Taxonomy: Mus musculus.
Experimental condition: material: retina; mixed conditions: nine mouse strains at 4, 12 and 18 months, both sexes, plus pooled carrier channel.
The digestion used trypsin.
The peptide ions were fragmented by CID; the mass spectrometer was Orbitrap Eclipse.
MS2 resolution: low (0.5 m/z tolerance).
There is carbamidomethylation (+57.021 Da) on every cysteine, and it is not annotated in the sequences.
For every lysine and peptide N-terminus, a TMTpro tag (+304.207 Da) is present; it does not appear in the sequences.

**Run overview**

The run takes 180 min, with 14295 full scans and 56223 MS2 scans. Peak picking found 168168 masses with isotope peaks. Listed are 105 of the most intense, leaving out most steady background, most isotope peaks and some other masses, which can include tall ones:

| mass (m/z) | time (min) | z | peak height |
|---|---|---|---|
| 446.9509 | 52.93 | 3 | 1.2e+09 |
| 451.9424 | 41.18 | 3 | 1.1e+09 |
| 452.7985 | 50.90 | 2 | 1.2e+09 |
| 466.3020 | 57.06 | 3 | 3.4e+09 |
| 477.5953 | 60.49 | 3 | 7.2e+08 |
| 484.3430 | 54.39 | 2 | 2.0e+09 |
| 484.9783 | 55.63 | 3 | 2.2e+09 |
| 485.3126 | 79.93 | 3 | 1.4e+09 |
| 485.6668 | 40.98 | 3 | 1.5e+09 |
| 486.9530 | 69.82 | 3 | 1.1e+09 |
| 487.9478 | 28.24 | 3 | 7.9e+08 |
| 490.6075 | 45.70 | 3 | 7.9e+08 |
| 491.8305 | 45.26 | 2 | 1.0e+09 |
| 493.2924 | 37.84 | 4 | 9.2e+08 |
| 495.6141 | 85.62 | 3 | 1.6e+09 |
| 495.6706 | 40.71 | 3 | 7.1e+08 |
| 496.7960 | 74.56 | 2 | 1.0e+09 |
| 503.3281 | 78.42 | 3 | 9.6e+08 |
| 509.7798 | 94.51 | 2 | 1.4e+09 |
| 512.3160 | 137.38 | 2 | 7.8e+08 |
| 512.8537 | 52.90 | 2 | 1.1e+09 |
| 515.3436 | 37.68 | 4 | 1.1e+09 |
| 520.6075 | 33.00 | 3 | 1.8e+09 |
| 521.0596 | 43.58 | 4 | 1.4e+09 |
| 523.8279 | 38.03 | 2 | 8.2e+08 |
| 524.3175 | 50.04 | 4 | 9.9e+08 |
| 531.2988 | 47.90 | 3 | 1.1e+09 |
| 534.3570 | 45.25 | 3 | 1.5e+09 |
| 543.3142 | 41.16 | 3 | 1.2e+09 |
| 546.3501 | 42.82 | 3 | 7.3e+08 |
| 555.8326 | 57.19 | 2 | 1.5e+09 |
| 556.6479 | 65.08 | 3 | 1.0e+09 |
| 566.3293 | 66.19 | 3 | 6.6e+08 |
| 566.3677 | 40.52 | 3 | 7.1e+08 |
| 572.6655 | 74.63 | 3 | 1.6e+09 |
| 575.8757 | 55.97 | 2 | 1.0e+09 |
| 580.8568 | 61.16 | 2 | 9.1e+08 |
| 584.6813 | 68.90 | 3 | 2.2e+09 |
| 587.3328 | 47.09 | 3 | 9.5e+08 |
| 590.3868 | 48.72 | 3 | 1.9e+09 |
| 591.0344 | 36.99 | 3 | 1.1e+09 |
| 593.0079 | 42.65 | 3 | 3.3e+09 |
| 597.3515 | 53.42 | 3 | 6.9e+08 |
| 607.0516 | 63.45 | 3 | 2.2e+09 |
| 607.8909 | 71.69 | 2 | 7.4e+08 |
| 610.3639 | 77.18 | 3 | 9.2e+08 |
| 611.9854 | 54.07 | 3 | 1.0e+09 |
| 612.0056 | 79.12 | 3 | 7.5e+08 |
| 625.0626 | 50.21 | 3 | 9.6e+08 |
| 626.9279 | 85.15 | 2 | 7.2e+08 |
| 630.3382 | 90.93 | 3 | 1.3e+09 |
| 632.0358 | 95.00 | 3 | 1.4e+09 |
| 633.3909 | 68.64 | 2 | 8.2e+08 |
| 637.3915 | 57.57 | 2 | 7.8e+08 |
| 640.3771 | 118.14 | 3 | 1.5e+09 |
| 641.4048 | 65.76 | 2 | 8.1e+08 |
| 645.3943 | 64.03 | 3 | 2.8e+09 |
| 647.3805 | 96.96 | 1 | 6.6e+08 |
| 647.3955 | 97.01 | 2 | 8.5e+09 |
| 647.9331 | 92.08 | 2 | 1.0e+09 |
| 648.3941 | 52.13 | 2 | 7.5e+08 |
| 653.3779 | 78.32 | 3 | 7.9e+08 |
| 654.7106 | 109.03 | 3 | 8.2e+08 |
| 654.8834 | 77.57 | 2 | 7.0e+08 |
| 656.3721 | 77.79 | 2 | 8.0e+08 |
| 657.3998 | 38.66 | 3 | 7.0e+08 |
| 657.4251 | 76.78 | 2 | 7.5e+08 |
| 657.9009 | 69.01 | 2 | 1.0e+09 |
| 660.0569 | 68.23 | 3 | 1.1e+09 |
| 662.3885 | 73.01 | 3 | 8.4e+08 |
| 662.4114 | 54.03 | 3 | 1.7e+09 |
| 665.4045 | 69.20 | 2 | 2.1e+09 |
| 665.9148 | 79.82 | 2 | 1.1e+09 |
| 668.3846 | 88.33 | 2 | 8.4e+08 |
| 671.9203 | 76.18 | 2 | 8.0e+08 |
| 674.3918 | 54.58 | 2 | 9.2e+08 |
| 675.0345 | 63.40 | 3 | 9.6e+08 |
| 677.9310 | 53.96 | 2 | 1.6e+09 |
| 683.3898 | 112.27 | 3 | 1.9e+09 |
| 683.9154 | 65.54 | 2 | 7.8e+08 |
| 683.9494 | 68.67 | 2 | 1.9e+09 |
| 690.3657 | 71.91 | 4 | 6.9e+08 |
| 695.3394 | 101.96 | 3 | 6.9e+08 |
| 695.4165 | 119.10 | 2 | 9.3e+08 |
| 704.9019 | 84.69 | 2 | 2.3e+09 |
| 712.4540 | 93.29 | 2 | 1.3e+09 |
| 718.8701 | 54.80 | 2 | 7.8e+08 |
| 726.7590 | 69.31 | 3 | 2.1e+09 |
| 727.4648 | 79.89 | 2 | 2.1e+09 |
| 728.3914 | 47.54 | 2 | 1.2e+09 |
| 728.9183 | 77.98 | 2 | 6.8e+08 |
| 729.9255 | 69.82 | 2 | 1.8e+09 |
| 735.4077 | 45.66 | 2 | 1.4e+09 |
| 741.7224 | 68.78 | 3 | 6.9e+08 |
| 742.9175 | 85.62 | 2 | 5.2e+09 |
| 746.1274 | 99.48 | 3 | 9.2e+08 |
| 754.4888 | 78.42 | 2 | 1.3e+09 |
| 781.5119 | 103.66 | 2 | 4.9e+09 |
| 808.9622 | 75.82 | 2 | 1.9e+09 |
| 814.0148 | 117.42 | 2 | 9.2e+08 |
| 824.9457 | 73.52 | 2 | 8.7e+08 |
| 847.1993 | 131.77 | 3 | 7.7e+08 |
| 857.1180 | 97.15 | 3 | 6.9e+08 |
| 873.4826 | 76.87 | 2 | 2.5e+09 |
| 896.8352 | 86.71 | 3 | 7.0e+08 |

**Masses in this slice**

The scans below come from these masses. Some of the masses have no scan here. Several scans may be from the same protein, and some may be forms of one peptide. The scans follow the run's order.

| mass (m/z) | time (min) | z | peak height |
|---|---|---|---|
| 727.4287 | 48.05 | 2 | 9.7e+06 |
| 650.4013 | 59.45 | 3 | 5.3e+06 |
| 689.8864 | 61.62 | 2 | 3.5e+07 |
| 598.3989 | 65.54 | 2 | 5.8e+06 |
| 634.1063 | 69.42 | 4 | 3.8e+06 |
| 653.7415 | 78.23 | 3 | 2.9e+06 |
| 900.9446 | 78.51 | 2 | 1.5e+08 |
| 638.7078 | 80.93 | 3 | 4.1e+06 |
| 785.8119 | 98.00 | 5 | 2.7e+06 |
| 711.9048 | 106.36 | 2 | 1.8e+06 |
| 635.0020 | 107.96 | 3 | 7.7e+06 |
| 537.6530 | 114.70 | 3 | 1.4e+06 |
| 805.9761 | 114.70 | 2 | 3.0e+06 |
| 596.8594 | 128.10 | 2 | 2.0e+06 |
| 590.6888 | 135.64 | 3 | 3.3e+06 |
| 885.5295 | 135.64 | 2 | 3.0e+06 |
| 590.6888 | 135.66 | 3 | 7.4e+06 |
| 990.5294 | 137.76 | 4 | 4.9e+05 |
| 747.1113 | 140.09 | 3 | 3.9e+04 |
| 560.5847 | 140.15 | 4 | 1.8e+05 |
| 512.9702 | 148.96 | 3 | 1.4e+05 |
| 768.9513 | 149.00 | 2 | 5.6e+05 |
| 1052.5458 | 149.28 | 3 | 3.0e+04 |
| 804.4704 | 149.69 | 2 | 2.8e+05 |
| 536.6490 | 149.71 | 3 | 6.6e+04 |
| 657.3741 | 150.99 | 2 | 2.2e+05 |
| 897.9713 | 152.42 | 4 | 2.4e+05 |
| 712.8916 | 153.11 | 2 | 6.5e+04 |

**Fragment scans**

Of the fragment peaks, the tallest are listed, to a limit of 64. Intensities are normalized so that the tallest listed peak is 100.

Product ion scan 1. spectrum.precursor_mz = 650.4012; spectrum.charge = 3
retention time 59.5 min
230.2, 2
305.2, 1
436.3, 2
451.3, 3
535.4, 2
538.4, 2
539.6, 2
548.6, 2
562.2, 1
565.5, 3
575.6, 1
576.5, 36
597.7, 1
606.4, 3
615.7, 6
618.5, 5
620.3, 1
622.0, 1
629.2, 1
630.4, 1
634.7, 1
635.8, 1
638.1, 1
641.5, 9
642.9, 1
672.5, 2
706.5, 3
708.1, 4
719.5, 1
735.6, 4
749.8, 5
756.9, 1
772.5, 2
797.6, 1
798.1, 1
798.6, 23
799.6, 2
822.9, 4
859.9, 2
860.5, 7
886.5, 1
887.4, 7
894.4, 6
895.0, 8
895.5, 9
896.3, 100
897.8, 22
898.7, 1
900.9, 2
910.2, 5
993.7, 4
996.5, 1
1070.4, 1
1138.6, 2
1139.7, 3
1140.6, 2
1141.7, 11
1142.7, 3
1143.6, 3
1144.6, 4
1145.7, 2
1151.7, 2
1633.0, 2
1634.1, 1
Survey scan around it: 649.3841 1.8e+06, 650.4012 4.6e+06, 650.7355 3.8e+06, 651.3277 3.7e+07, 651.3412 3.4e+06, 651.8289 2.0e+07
Best match: TEALKPYSK (confidence 99%)
Ions assigned: 451.3 = y1, 538.4 = y2, 576.5 = b5^2+, 606.4 = b3, 672.5 = y6^2+, 706.5 = b7^2+, 708.1 = y7^2+, 772.5 = y8^2+, 798.6 = y4, 799.6 = y4 iso1, 1151.7 = b5

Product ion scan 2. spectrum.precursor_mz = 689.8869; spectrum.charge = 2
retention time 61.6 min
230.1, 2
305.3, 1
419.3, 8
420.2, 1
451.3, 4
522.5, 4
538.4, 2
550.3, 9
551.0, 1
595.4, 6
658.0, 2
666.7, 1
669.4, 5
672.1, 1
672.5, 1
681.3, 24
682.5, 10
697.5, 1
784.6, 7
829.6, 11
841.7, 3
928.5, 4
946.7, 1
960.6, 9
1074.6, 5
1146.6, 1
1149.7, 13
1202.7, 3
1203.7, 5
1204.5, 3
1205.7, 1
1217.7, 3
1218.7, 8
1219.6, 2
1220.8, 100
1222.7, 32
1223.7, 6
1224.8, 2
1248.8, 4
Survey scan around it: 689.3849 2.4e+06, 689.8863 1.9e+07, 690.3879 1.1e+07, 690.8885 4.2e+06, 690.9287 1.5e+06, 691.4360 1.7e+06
Best match: NMFSGSK (confidence 99%)
Ions assigned: 419.3 = b1, 420.2 = b1 iso1, 451.3 = y1, 522.5 = a2, 538.4 = y2, 550.3 = b2, 595.4 = y3, 669.4 = a3, 682.5 = y4, 697.5 = b3, 784.6 = b4, 829.6 = y5, 928.5 = b6, 960.6 = y6

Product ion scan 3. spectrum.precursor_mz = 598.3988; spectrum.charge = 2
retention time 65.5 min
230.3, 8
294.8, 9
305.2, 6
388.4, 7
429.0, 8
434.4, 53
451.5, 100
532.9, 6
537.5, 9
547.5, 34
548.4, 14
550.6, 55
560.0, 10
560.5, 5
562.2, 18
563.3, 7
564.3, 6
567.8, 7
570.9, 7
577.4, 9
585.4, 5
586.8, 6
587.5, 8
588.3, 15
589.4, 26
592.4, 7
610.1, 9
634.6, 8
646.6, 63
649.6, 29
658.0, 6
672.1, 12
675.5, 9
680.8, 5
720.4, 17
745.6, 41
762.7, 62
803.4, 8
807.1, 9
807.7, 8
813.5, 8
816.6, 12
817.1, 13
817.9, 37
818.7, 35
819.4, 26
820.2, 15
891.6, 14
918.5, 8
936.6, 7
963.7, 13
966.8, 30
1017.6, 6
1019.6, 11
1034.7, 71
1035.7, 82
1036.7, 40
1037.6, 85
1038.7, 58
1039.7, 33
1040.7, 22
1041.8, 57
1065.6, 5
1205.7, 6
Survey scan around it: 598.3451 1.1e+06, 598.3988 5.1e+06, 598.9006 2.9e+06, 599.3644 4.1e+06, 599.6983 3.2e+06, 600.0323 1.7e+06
Best match: not identified

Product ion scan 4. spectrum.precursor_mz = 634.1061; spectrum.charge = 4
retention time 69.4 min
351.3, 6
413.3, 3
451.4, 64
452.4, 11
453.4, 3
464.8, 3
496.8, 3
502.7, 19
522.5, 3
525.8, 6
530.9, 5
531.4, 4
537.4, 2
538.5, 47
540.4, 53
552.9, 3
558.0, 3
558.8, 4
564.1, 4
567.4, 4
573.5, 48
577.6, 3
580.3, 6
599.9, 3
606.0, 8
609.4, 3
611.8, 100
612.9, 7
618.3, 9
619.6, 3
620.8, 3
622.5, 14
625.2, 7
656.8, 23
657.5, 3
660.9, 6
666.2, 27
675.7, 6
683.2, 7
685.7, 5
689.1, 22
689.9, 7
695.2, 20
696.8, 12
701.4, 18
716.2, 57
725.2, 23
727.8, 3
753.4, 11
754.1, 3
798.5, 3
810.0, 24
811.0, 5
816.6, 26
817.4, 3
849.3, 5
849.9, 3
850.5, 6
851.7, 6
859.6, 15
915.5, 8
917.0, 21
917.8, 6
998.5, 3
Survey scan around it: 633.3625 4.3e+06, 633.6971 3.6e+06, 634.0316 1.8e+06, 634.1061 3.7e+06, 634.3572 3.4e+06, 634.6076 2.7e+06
Best match: SLNLNTNHGHILVDYSK (confidence 99%)
Ions assigned: 451.4 = y1, 452.4 = y1 iso1, 502.7 = b11^3+, 538.5 = y2, 540.4 = b12^3+, 573.5 = b13^3+, 599.9 = b8^2+, 611.8 = b14^3+, 666.2 = b15^3+, 695.2 = b16^3+, 696.8 = b10^2+, 701.4 = y3, 753.4 = b11^2+, 798.5 = y4-18, 810.0 = b12^2+, 816.6 = y4, 817.4 = y4 iso1, 859.6 = b13^2+, 917.0 = b14^2+

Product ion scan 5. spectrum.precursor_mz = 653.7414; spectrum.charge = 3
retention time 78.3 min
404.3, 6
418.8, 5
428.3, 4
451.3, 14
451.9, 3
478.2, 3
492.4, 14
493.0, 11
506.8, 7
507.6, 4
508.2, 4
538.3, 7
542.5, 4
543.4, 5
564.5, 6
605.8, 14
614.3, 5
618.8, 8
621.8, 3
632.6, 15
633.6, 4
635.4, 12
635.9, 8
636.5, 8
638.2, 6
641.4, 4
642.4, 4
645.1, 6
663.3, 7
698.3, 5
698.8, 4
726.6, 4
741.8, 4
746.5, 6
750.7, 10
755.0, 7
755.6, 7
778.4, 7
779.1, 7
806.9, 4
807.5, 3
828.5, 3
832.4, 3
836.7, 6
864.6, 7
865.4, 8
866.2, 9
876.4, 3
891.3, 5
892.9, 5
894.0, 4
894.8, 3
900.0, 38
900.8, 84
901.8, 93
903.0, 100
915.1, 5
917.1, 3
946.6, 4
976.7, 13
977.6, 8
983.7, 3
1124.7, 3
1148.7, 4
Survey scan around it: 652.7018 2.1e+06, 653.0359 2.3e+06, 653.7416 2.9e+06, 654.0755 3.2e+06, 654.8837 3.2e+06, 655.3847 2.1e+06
Best match: VKFPEDALK (confidence 99%)
Ions assigned: 404.3 = b1, 451.3 = y1, 492.4 = b3^2+, 564.5 = y2, 605.8 = b5^2+, 635.4 = y3, 750.7 = y4, 836.7 = b2, 976.7 = y6, 977.6 = y6 iso1, 983.7 = b3

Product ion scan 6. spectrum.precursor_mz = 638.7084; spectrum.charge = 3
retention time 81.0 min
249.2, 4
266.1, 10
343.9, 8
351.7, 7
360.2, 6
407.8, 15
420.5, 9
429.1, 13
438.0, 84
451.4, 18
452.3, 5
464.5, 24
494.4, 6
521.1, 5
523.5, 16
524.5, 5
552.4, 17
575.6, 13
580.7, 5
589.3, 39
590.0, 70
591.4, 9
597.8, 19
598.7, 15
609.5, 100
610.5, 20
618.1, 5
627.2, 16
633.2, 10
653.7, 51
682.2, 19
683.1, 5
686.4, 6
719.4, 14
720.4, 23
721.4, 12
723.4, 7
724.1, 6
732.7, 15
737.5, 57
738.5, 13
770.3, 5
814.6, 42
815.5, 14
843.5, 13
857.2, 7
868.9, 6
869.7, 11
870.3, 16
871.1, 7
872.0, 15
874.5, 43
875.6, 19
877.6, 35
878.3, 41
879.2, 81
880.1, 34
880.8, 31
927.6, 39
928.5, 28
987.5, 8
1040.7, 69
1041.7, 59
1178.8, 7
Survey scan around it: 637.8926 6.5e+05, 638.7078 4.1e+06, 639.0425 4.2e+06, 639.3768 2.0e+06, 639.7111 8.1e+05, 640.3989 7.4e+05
Best match: AFYQLIHQGTK (confidence 99%)
Ions assigned: 343.9 = b3^2+, 407.8 = b4^2+, 438.0 = y5^2+, 451.4 = y1, 452.3 = y1 iso1, 464.5 = b5^2+, 494.4 = y6^2+, 521.1 = b6^2+, 523.5 = b2, 524.5 = b2 iso1, 552.4 = y2, 589.3 = b7^2+, 591.4 = y3-18, 609.5 = y3, 610.5 = y3 iso1, 653.7 = b8^2+, 682.2 = b9^2+, 686.4 = b3, 719.4 = y4-18, 720.4 = y4-17, 721.4 = y4-17 iso1, 723.4 = b10-18^2+, 732.7 = b10^2+, 737.5 = y4, 738.5 = y4 iso1, 770.3 = y10^2+, 814.6 = b4, 815.5 = b4 iso1, 874.5 = y5, 875.6 = y5 iso1, 927.6 = b5, 928.5 = b5 iso1, 987.5 = y6, 1040.7 = b6

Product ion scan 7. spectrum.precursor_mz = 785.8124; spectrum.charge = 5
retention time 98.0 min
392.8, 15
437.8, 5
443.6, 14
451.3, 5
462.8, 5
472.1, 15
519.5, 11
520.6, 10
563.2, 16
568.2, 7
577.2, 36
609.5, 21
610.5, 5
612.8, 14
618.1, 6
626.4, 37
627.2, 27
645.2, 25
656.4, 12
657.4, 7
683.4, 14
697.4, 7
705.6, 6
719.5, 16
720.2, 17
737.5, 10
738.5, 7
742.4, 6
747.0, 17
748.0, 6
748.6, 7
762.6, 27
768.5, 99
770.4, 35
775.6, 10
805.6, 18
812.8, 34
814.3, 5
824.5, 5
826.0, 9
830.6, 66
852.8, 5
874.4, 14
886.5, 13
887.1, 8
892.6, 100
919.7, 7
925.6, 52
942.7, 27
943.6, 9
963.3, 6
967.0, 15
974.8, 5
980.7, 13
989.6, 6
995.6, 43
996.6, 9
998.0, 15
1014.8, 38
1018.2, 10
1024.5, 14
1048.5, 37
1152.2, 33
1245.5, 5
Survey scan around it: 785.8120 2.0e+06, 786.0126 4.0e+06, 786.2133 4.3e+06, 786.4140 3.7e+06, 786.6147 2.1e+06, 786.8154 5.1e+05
Relative to scan 6, the neutral mass is about 2010.92 Da heavier. Shared peaks include that scan's y1, y3, y4, y5^2+ and y10^2+.
Best match: VDHQTGPIVWGEPGTN(deam)GQHAFYQLIHQGTK (confidence 55%) or VDHQTGPIVWGEPGTNGQHAFYQ(deam)LIHQGTK (confidence 20%) or VDHQTGPIVWGEPGTNGQ(deam)HAFYQLIHQGTK (confidence 15%)
Ions assigned, assuming the first: 392.8 = b4^2+, 437.8 = y5^2+, 443.6 = b5^2+, 451.3 = y1, 472.1 = b6^2+, 519.5 = b2, 577.2 = b8^2+, 609.5 = y3, 610.5 = y3 iso1, 626.4 = b9^2+, 656.4 = b3, 657.4 = b3 iso1, 683.4 = y15^3+, 719.5 = b10^2+ or y4-18, 737.5 = y4, 768.5 = y18^3+, 770.4 = y10^2+, 812.8 = b12^2+, 830.6 = y20^3+, 874.4 = y5 or y12^2+, 942.7 = b6 or b23^3+, 995.6 = y24^3+, 1024.5 = y15^2+

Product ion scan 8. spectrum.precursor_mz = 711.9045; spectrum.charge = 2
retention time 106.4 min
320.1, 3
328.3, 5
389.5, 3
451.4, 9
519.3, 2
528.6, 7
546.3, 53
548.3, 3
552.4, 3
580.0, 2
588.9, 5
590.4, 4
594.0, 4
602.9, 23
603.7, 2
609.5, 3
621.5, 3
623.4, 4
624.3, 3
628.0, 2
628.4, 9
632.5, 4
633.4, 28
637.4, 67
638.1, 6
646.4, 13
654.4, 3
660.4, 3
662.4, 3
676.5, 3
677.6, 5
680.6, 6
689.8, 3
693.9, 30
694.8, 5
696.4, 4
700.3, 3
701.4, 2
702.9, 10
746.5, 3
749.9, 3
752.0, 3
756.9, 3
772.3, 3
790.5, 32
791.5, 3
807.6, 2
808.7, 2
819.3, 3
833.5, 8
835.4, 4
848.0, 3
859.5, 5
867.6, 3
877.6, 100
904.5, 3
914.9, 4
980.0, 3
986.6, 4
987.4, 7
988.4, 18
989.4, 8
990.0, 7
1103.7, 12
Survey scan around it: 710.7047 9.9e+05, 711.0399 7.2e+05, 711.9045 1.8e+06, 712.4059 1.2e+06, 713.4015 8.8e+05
Best match: TLASLSPETSL (confidence 99%)
Ions assigned: 546.3 = y5, 590.4 = b3, 633.4 = y6, 677.6 = b4, 702.9 = p-18^2+, 746.5 = y7, 790.5 = b5, 791.5 = b5 iso1, 833.5 = y8, 859.5 = b6-18, 877.6 = b6, 904.5 = y9, 1103.7 = b8

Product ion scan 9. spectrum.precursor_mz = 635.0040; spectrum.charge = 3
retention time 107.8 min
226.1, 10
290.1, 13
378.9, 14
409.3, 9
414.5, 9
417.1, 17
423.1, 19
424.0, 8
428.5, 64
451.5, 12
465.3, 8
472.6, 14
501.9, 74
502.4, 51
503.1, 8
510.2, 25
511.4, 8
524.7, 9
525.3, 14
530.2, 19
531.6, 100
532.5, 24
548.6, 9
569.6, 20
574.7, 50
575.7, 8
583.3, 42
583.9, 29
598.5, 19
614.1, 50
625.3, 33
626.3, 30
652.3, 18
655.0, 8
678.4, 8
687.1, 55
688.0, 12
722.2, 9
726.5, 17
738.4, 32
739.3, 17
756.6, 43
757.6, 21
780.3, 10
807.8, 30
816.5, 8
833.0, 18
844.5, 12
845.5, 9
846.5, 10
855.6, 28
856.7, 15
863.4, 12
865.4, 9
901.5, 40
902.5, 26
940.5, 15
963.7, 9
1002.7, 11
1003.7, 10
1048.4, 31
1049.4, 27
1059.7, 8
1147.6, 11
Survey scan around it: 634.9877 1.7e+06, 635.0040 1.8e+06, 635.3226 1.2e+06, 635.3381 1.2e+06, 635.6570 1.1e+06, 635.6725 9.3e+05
Best match: LLPQVM(ox)YLDGYDR (confidence 99%)
Ions assigned: 290.1 = y2, 428.5 = b5^2+, 451.5 = y7^2+, 501.9 = b6^2+, 510.2 = y4, 511.4 = y4 iso1, 524.7 = y8^2+, 531.6 = b2, 532.5 = b2 iso1, 574.7 = y9^2+ or b7-18^2+, 583.3 = b7^2+, 625.3 = y5, 687.1 = y11^2+, 738.4 = y6, 739.3 = y6 iso1, 756.6 = b4, 757.6 = b4 iso1, 807.8 = b11^2+, 855.6 = b5, 856.7 = b5 iso1, 901.5 = y7, 902.5 = y7 iso1, 1002.7 = b6, 1048.4 = y8, 1147.6 = y9

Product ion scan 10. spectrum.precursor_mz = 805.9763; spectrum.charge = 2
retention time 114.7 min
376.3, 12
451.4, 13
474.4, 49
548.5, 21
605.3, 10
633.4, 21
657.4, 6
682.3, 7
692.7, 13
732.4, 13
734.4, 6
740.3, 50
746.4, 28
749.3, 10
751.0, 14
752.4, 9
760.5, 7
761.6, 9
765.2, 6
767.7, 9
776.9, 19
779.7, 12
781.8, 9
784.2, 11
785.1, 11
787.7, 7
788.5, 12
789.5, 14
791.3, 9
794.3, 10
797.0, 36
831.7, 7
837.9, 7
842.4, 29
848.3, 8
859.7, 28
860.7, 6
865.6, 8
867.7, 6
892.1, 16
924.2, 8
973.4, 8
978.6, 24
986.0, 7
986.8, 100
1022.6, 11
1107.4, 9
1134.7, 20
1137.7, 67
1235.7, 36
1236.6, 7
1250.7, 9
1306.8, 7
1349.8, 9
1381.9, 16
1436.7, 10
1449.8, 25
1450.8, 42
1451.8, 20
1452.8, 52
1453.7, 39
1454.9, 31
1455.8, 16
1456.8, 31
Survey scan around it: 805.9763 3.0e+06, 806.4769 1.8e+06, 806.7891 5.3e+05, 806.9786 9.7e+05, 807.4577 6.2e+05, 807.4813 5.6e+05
Best match: ATGVLLYDLVSR (confidence 99%)
Ions assigned: 376.3 = b1, 474.4 = y4, 605.3 = a4, 633.4 = b4, 734.4 = y6-18, 746.4 = b5, 752.4 = y6, 797.0 = p-18^2+, 831.7 = a6, 859.7 = b6, 860.7 = b6 iso1, 865.6 = y7, 978.6 = y8, 1022.6 = b7, 1134.7 = y10, 1137.7 = b8, 1235.7 = y11, 1236.6 = y11 iso1, 1250.7 = b9, 1349.8 = b10, 1436.7 = b11

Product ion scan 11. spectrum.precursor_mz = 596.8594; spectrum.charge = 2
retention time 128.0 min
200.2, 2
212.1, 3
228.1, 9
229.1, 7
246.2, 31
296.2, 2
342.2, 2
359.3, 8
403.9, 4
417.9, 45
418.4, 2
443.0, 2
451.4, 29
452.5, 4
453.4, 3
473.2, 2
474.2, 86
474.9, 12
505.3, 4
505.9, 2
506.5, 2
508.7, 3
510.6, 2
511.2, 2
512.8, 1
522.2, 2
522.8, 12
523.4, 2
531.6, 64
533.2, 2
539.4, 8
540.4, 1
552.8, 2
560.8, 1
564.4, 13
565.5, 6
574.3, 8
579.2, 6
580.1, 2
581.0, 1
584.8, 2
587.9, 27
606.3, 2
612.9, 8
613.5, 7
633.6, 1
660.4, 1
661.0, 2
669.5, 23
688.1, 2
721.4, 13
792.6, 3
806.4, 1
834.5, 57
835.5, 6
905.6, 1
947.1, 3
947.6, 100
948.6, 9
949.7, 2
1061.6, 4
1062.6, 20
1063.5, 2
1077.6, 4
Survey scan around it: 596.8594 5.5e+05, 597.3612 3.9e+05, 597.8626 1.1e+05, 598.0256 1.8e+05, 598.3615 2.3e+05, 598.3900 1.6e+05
Best match: SITDIINI (confidence 99%)
Ions assigned: 228.1 = y2-18, 246.2 = y2, 342.2 = y3-17, 359.3 = y3, 505.3 = b2, 587.9 = p-18^2+, 721.4 = b4, 834.5 = b5, 835.5 = b5 iso1, 947.6 = b6, 948.6 = b6 iso1, 1061.6 = b7

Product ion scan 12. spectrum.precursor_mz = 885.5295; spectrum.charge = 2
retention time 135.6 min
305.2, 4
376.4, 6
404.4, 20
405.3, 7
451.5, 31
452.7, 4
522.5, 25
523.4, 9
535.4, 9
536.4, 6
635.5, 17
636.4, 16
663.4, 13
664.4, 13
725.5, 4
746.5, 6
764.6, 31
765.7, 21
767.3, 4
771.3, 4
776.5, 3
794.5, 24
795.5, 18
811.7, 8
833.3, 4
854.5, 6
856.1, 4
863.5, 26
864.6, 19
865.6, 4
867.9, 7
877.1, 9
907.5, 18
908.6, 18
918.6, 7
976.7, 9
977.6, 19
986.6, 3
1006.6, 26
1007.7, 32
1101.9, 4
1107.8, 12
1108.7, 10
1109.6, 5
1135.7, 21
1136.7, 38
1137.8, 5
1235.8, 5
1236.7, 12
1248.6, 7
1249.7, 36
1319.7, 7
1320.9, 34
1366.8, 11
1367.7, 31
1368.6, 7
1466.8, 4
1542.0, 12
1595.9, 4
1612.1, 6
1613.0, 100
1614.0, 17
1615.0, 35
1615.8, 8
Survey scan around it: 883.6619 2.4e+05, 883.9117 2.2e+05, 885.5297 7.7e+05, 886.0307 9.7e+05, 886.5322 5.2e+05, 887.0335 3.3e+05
Best match: VMQMLVELAK (confidence 99%)
Ions assigned: 376.4 = a1, 404.4 = b1, 405.3 = b1 iso1, 451.5 = y1, 522.5 = y2, 523.4 = y2 iso1, 535.4 = b2, 635.5 = y3 or a3, 663.4 = b3, 746.5 = y4-18, 764.6 = y4, 776.5 = b4-18, 794.5 = b4, 863.5 = y5, 907.5 = b5, 976.7 = y6, 1006.6 = b6, 1107.8 = y7, 1108.7 = y7 iso1, 1135.7 = b7, 1235.8 = y8, 1248.6 = b8, 1319.7 = b9, 1366.8 = y9

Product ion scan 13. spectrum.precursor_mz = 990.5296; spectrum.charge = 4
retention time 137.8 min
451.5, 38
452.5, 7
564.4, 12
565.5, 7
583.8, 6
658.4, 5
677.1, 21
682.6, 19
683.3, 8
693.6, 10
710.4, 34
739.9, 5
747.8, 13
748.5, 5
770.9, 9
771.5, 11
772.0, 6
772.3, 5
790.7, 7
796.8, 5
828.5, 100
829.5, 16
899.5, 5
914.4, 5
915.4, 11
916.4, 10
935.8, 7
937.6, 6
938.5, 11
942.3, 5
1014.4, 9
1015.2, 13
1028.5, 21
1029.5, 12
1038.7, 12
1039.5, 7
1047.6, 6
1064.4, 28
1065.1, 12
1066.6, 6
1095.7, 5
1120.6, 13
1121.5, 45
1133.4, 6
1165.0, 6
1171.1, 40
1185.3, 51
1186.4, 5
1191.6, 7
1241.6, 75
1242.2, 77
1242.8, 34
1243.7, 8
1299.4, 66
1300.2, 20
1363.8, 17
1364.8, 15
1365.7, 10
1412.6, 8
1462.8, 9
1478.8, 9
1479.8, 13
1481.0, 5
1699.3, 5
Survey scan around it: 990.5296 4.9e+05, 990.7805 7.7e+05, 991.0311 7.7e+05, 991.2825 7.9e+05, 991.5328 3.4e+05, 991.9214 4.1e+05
Best match: LTRPGSSYFNLNPFEVLQIDPEVTDEEIK (confidence 99%)
Ions assigned: 451.5 = y1, 452.5 = y1 iso1, 564.4 = y2, 583.8 = b8^2+, 658.4 = b3-17, 682.6 = y9^2+, 693.6 = y3, 739.9 = y10^2+, 770.9 = b11^2+, 899.5 = b6-17, 937.6 = y5, 1014.4 = b15^2+, 1038.7 = y6, 1039.5 = y6 iso1, 1064.4 = b16^2+, 1095.7 = y16-18^2+, 1120.6 = b17^2+ or y7-17, 1241.6 = b19^2+, 1363.8 = y9, 1364.8 = y9 iso1, 1478.8 = y10

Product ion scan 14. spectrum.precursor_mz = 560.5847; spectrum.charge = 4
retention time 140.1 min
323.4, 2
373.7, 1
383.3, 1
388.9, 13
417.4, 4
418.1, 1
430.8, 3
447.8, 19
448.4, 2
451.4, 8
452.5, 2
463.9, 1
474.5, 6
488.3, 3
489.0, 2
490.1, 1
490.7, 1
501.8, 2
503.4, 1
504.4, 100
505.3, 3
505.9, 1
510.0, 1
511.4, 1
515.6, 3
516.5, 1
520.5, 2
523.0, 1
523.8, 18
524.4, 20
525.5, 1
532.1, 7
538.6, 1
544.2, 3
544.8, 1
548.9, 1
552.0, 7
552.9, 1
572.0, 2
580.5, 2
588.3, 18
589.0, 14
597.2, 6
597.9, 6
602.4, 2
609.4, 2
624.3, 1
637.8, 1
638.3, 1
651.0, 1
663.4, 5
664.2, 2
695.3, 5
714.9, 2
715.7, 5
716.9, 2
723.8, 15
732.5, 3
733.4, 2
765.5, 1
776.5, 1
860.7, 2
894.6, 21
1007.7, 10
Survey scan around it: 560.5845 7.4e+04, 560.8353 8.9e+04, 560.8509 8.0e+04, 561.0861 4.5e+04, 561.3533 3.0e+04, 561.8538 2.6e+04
Best match: SLSALGNVISALAEGTK (confidence 90%)
Ions assigned: 388.9 = b5^2+, 451.4 = y1, 452.5 = y1 iso1, 523.8 = b8^2+, 580.5 = b9^2+, 588.3 = y9-18^2+, 663.4 = b4, 664.2 = b4 iso1, 723.8 = y12-18^2+ or y12-17^2+, 732.5 = y12^2+

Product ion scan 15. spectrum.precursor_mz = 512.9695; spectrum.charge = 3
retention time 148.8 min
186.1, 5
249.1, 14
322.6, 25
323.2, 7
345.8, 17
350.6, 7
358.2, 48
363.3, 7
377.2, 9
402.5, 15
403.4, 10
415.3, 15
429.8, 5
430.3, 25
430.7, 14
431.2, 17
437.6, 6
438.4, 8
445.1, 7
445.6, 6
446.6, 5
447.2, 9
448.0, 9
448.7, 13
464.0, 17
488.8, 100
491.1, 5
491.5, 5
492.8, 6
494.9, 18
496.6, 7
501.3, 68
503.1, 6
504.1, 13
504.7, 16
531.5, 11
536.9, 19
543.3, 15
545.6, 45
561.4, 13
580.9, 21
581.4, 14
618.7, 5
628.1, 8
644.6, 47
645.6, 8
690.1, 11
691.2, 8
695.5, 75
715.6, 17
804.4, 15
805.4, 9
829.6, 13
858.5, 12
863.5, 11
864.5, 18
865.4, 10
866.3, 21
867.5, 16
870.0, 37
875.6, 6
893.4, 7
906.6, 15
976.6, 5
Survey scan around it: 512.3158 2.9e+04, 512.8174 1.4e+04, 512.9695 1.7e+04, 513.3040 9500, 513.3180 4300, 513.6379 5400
Best match: ILLANFLAQTE (confidence 99%)
Ions assigned: 249.1 = y2, 358.2 = b4^2+, 377.2 = y3, 415.3 = b5^2+, 430.3 = y4-18, 488.8 = b6^2+, 531.5 = b2, 545.6 = b7^2+, 561.4 = y5, 580.9 = b8^2+, 644.6 = b3, 645.6 = b3 iso1, 695.5 = b10^2+, 715.6 = b4, 829.6 = b5, 893.4 = y8, 976.6 = b6

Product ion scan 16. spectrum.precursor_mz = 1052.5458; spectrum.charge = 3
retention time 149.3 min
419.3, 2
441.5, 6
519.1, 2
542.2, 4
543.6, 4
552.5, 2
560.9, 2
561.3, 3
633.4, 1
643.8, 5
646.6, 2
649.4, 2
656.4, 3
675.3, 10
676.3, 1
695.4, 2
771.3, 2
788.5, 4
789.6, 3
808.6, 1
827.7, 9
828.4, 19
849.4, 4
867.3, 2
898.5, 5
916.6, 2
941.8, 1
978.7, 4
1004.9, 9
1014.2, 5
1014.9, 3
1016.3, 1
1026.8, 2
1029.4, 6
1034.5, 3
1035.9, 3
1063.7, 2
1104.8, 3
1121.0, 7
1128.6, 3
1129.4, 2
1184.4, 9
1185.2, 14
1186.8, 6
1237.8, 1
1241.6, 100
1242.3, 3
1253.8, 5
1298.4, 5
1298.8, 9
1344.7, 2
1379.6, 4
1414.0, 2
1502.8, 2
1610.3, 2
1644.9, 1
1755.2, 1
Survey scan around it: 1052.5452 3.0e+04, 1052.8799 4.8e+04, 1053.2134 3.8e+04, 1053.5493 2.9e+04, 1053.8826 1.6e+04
Best match: LTRPGSSYFNLNPFEVLQIDPEVTD (confidence 90%)
Ions assigned: 542.2 = y5-18, 675.3 = y6, 676.3 = y6 iso1, 788.5 = y7, 828.4 = b12^2+, 916.6 = b6, 1029.4 = y9, 1128.6 = y10, 1129.4 = y10 iso1, 1184.4 = b18^2+, 1241.6 = b19^2+, 1298.8 = b20^2+

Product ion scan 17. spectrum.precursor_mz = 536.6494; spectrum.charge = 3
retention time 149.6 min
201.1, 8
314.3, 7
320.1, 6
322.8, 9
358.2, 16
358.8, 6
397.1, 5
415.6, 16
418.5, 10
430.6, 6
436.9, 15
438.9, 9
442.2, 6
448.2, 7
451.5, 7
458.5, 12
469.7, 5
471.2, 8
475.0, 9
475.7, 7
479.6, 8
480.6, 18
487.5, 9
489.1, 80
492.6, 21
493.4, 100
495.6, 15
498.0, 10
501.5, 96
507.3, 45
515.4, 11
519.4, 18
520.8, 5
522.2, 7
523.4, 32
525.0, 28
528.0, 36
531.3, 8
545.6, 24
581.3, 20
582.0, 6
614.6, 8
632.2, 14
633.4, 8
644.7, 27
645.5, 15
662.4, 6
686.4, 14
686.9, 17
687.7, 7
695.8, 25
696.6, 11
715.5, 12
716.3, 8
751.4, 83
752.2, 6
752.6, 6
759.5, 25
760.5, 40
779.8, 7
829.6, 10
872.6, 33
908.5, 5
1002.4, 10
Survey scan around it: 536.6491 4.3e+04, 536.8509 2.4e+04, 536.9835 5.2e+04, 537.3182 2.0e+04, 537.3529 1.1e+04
Compared with scan 15, the neutral mass is about 71.04 Da heavier. The peaks in common include that scan's b3, b4, b5, b6^2+, b7^2+, b8^2+ and b10^2+. Moved by the same mass: that scan's y2 to 320.1 (y3 here), y3 to 448.2 (y4 here).
Best match: ILLANFLAQTEA (confidence 99%)
Ions assigned: 201.1 = y2-18, 320.1 = y3, 418.5 = b1, 448.2 = y4, 489.1 = b6^2+, 519.4 = y5, 545.6 = b7^2+, 581.3 = b8^2+, 644.7 = b3, 695.8 = b10^2+, 715.5 = b4, 751.4 = b11-18^2+, 829.6 = b5

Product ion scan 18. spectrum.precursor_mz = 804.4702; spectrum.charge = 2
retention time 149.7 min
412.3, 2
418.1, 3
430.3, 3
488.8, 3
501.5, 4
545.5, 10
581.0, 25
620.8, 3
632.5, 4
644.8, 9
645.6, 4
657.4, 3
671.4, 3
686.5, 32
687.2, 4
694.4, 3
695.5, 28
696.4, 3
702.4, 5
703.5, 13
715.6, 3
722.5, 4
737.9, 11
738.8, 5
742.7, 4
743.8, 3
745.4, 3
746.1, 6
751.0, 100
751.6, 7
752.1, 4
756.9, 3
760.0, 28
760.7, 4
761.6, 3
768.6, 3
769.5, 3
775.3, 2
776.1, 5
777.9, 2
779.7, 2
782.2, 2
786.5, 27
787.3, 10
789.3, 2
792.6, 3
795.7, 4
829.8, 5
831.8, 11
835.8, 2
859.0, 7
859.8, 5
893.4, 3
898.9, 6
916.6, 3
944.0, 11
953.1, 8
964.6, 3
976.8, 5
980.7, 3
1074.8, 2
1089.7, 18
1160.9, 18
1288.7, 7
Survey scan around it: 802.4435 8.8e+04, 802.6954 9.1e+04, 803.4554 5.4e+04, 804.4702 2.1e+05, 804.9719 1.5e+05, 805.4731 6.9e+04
Same neutral mass as scan 17, in a different charge state and at about the same time. Recurring here: that scan's b3, b4 and b5.
Best match: ILLANFLAQTEA (confidence 90%)
Ions assigned: 430.3 = y4-18, 632.5 = y6, 644.8 = b3, 645.6 = b3 iso1, 715.6 = b4, 829.8 = b5, 893.4 = y8, 964.6 = y9, 976.8 = b6, 1089.7 = b7, 1160.9 = b8

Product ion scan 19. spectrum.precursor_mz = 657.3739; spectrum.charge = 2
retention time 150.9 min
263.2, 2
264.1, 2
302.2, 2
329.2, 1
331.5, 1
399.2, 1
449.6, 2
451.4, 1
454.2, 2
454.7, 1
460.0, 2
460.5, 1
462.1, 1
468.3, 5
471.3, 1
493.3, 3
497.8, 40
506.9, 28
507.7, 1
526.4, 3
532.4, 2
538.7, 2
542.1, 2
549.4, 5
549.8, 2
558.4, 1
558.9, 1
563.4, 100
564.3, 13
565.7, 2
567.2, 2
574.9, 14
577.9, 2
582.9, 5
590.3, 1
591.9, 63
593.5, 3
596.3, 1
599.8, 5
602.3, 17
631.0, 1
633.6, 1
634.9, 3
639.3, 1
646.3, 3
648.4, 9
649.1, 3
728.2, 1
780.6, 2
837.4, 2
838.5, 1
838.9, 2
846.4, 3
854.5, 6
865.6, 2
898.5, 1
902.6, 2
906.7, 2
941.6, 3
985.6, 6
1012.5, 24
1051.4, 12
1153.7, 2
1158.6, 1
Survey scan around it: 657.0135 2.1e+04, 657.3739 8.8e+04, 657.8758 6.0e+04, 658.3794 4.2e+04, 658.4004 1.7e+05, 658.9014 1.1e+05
Best match: YSLWSAIGL (confidence 75%)
Ions assigned: 302.2 = y3, 468.3 = b1, 646.3 = y6, 648.4 = p-18^2+, 846.4 = y8, 854.5 = b4, 941.6 = b5, 1012.5 = b6

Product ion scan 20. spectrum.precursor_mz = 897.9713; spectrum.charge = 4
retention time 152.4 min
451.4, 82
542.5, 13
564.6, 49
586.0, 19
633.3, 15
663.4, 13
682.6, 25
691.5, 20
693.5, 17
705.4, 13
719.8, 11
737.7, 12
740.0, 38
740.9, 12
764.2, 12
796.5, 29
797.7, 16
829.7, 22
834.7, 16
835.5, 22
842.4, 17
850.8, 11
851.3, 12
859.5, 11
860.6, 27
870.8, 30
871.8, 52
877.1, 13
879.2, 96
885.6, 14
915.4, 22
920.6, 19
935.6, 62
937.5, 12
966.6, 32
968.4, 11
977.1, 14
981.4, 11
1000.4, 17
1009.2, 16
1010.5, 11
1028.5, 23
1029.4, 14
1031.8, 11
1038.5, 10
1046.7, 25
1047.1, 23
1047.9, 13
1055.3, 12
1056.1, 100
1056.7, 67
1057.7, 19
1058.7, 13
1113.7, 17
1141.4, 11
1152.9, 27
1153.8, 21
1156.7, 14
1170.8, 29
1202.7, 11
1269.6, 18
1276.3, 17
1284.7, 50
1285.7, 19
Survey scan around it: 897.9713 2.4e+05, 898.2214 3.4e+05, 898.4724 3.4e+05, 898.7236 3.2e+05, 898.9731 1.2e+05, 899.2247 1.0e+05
Against scan 13, this peptide measures about 370.23 Da lighter. The peaks in common include that scan's y1, y2, y3, y5, y6 and y10^2+. Moved by the same mass, divided by the ion's charge: scan 13's b16^2+ to 879.2 (b13^2+ here), b19^2+ to 1056.1 (b16^2+ here).
Best match: PGSSYFNLNPFEVLQIDPEVTDEEIK (confidence 99%)
Ions assigned: 451.4 = y1, 564.6 = y2, 633.3 = b4, 693.5 = y3, 740.0 = y10^2+, 796.5 = b5, 797.7 = b5 iso1, 879.2 = b13^2+, 920.6 = y5-17, 935.6 = b14^2+, 937.5 = y5, 966.6 = y14^2+, 1038.5 = y6, 1056.1 = b16^2+, 1113.7 = b17^2+, 1170.8 = b8, 1276.3 = b20^2+, 1284.7 = b9, 1285.7 = b9 iso1

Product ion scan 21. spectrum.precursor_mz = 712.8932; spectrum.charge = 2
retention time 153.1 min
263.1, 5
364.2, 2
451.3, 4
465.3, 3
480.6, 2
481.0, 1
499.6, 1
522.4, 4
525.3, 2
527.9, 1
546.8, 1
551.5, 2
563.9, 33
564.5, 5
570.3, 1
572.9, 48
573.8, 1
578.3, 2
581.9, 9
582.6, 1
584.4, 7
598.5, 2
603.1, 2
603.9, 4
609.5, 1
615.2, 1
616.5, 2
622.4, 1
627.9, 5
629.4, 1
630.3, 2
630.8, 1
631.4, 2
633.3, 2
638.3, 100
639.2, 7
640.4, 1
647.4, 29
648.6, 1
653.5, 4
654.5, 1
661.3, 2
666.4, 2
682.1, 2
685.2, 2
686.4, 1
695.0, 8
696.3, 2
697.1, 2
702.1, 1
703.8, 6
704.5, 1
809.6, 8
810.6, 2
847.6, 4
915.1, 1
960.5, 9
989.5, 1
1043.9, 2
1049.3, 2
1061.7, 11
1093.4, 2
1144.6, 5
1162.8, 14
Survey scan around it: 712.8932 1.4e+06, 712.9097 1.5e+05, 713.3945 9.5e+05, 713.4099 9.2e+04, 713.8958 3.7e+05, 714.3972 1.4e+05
Best match: LDQWLTTML (confidence 85%)
Ions assigned: 263.1 = y2, 364.2 = y3, 465.3 = y4, 703.8 = p-18^2+, 847.6 = b4, 960.5 = b5, 1061.7 = b6, 1144.6 = b7-18, 1162.8 = b7

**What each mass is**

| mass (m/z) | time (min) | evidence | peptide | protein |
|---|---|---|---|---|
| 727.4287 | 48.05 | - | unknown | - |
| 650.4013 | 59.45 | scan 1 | TEALKPYSK | Gpi |
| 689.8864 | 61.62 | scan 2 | NMFSGSK | Gpi |
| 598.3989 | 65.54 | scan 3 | unknown | - |
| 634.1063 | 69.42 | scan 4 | SLNLNTNHGHILVDYSK | Gpi |
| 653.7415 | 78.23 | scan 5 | VKFPEDALK | Tdrd7 |
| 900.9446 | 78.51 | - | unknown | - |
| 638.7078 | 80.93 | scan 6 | AFYQLIHQGTK | Gpi |
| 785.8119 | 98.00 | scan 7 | VDHQTGPIVWGEPGTN(deam)GQHAFYQLIHQGTK (site uncertain) | Gpi |
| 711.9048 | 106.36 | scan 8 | TLASLSPETSL | Gpi |
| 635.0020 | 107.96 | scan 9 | LLPQVM(ox)YLDGYDR | Anp32a |
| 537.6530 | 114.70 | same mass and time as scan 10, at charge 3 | ATGVLLYDLVSR | Qars1 |
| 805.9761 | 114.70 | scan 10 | ATGVLLYDLVSR | Qars1 |
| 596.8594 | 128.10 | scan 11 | SITDIINI | Gpi |
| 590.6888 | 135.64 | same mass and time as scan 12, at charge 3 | VMQMLVELAK | Gpi |
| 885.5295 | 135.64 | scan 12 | VMQMLVELAK | Gpi |
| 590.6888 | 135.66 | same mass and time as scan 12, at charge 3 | VMQMLVELAK | Gpi |
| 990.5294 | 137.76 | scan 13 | LTRPGSSYFNLNPFEVLQIDPEVTDEEIK | Dnajc8 |
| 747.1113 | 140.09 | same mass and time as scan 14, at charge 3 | SLSALGNVISALAEGTK | Kif5c (or a close relative) |
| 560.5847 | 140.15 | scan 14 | SLSALGNVISALAEGTK | Kif5c (or a close relative) |
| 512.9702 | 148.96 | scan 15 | ILLANFLAQTE | Gpi |
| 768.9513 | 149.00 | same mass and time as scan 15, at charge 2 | ILLANFLAQTE | Gpi |
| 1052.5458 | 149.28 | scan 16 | LTRPGSSYFNLNPFEVLQIDPEVTD | Dnajc8 |
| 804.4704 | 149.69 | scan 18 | ILLANFLAQTEA | Gpi |
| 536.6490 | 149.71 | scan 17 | ILLANFLAQTEA | Gpi |
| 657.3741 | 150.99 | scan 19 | YSLWSAIGL (uncertain) | Gpi, if the peptide is right |
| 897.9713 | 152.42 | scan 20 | PGSSYFNLNPFEVLQIDPEVTDEEIK | Dnajc8 |
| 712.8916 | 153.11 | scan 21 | LDQWLTTML | Napb (or a close relative) |

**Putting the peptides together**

- Scans 1, 2, 4, 6, 7, 8, 11, 12, 15, 17 and 18: 10 peptides of Glucose-6-phosphate isomerase (Gpi, P06745). These scans cover residues 41-57, 64-73, 83-89, 148-155, 168-176, 195-205, 371-400 and 424-435 of its 558 residues. Scan 19 may belong here too.
- Scans 13, 16 and 20: 3 peptides of DnaJ homolog subfamily C member 8 (Dnajc8, Q6NZB0). These scans cover residues 46-74 of its 253 residues.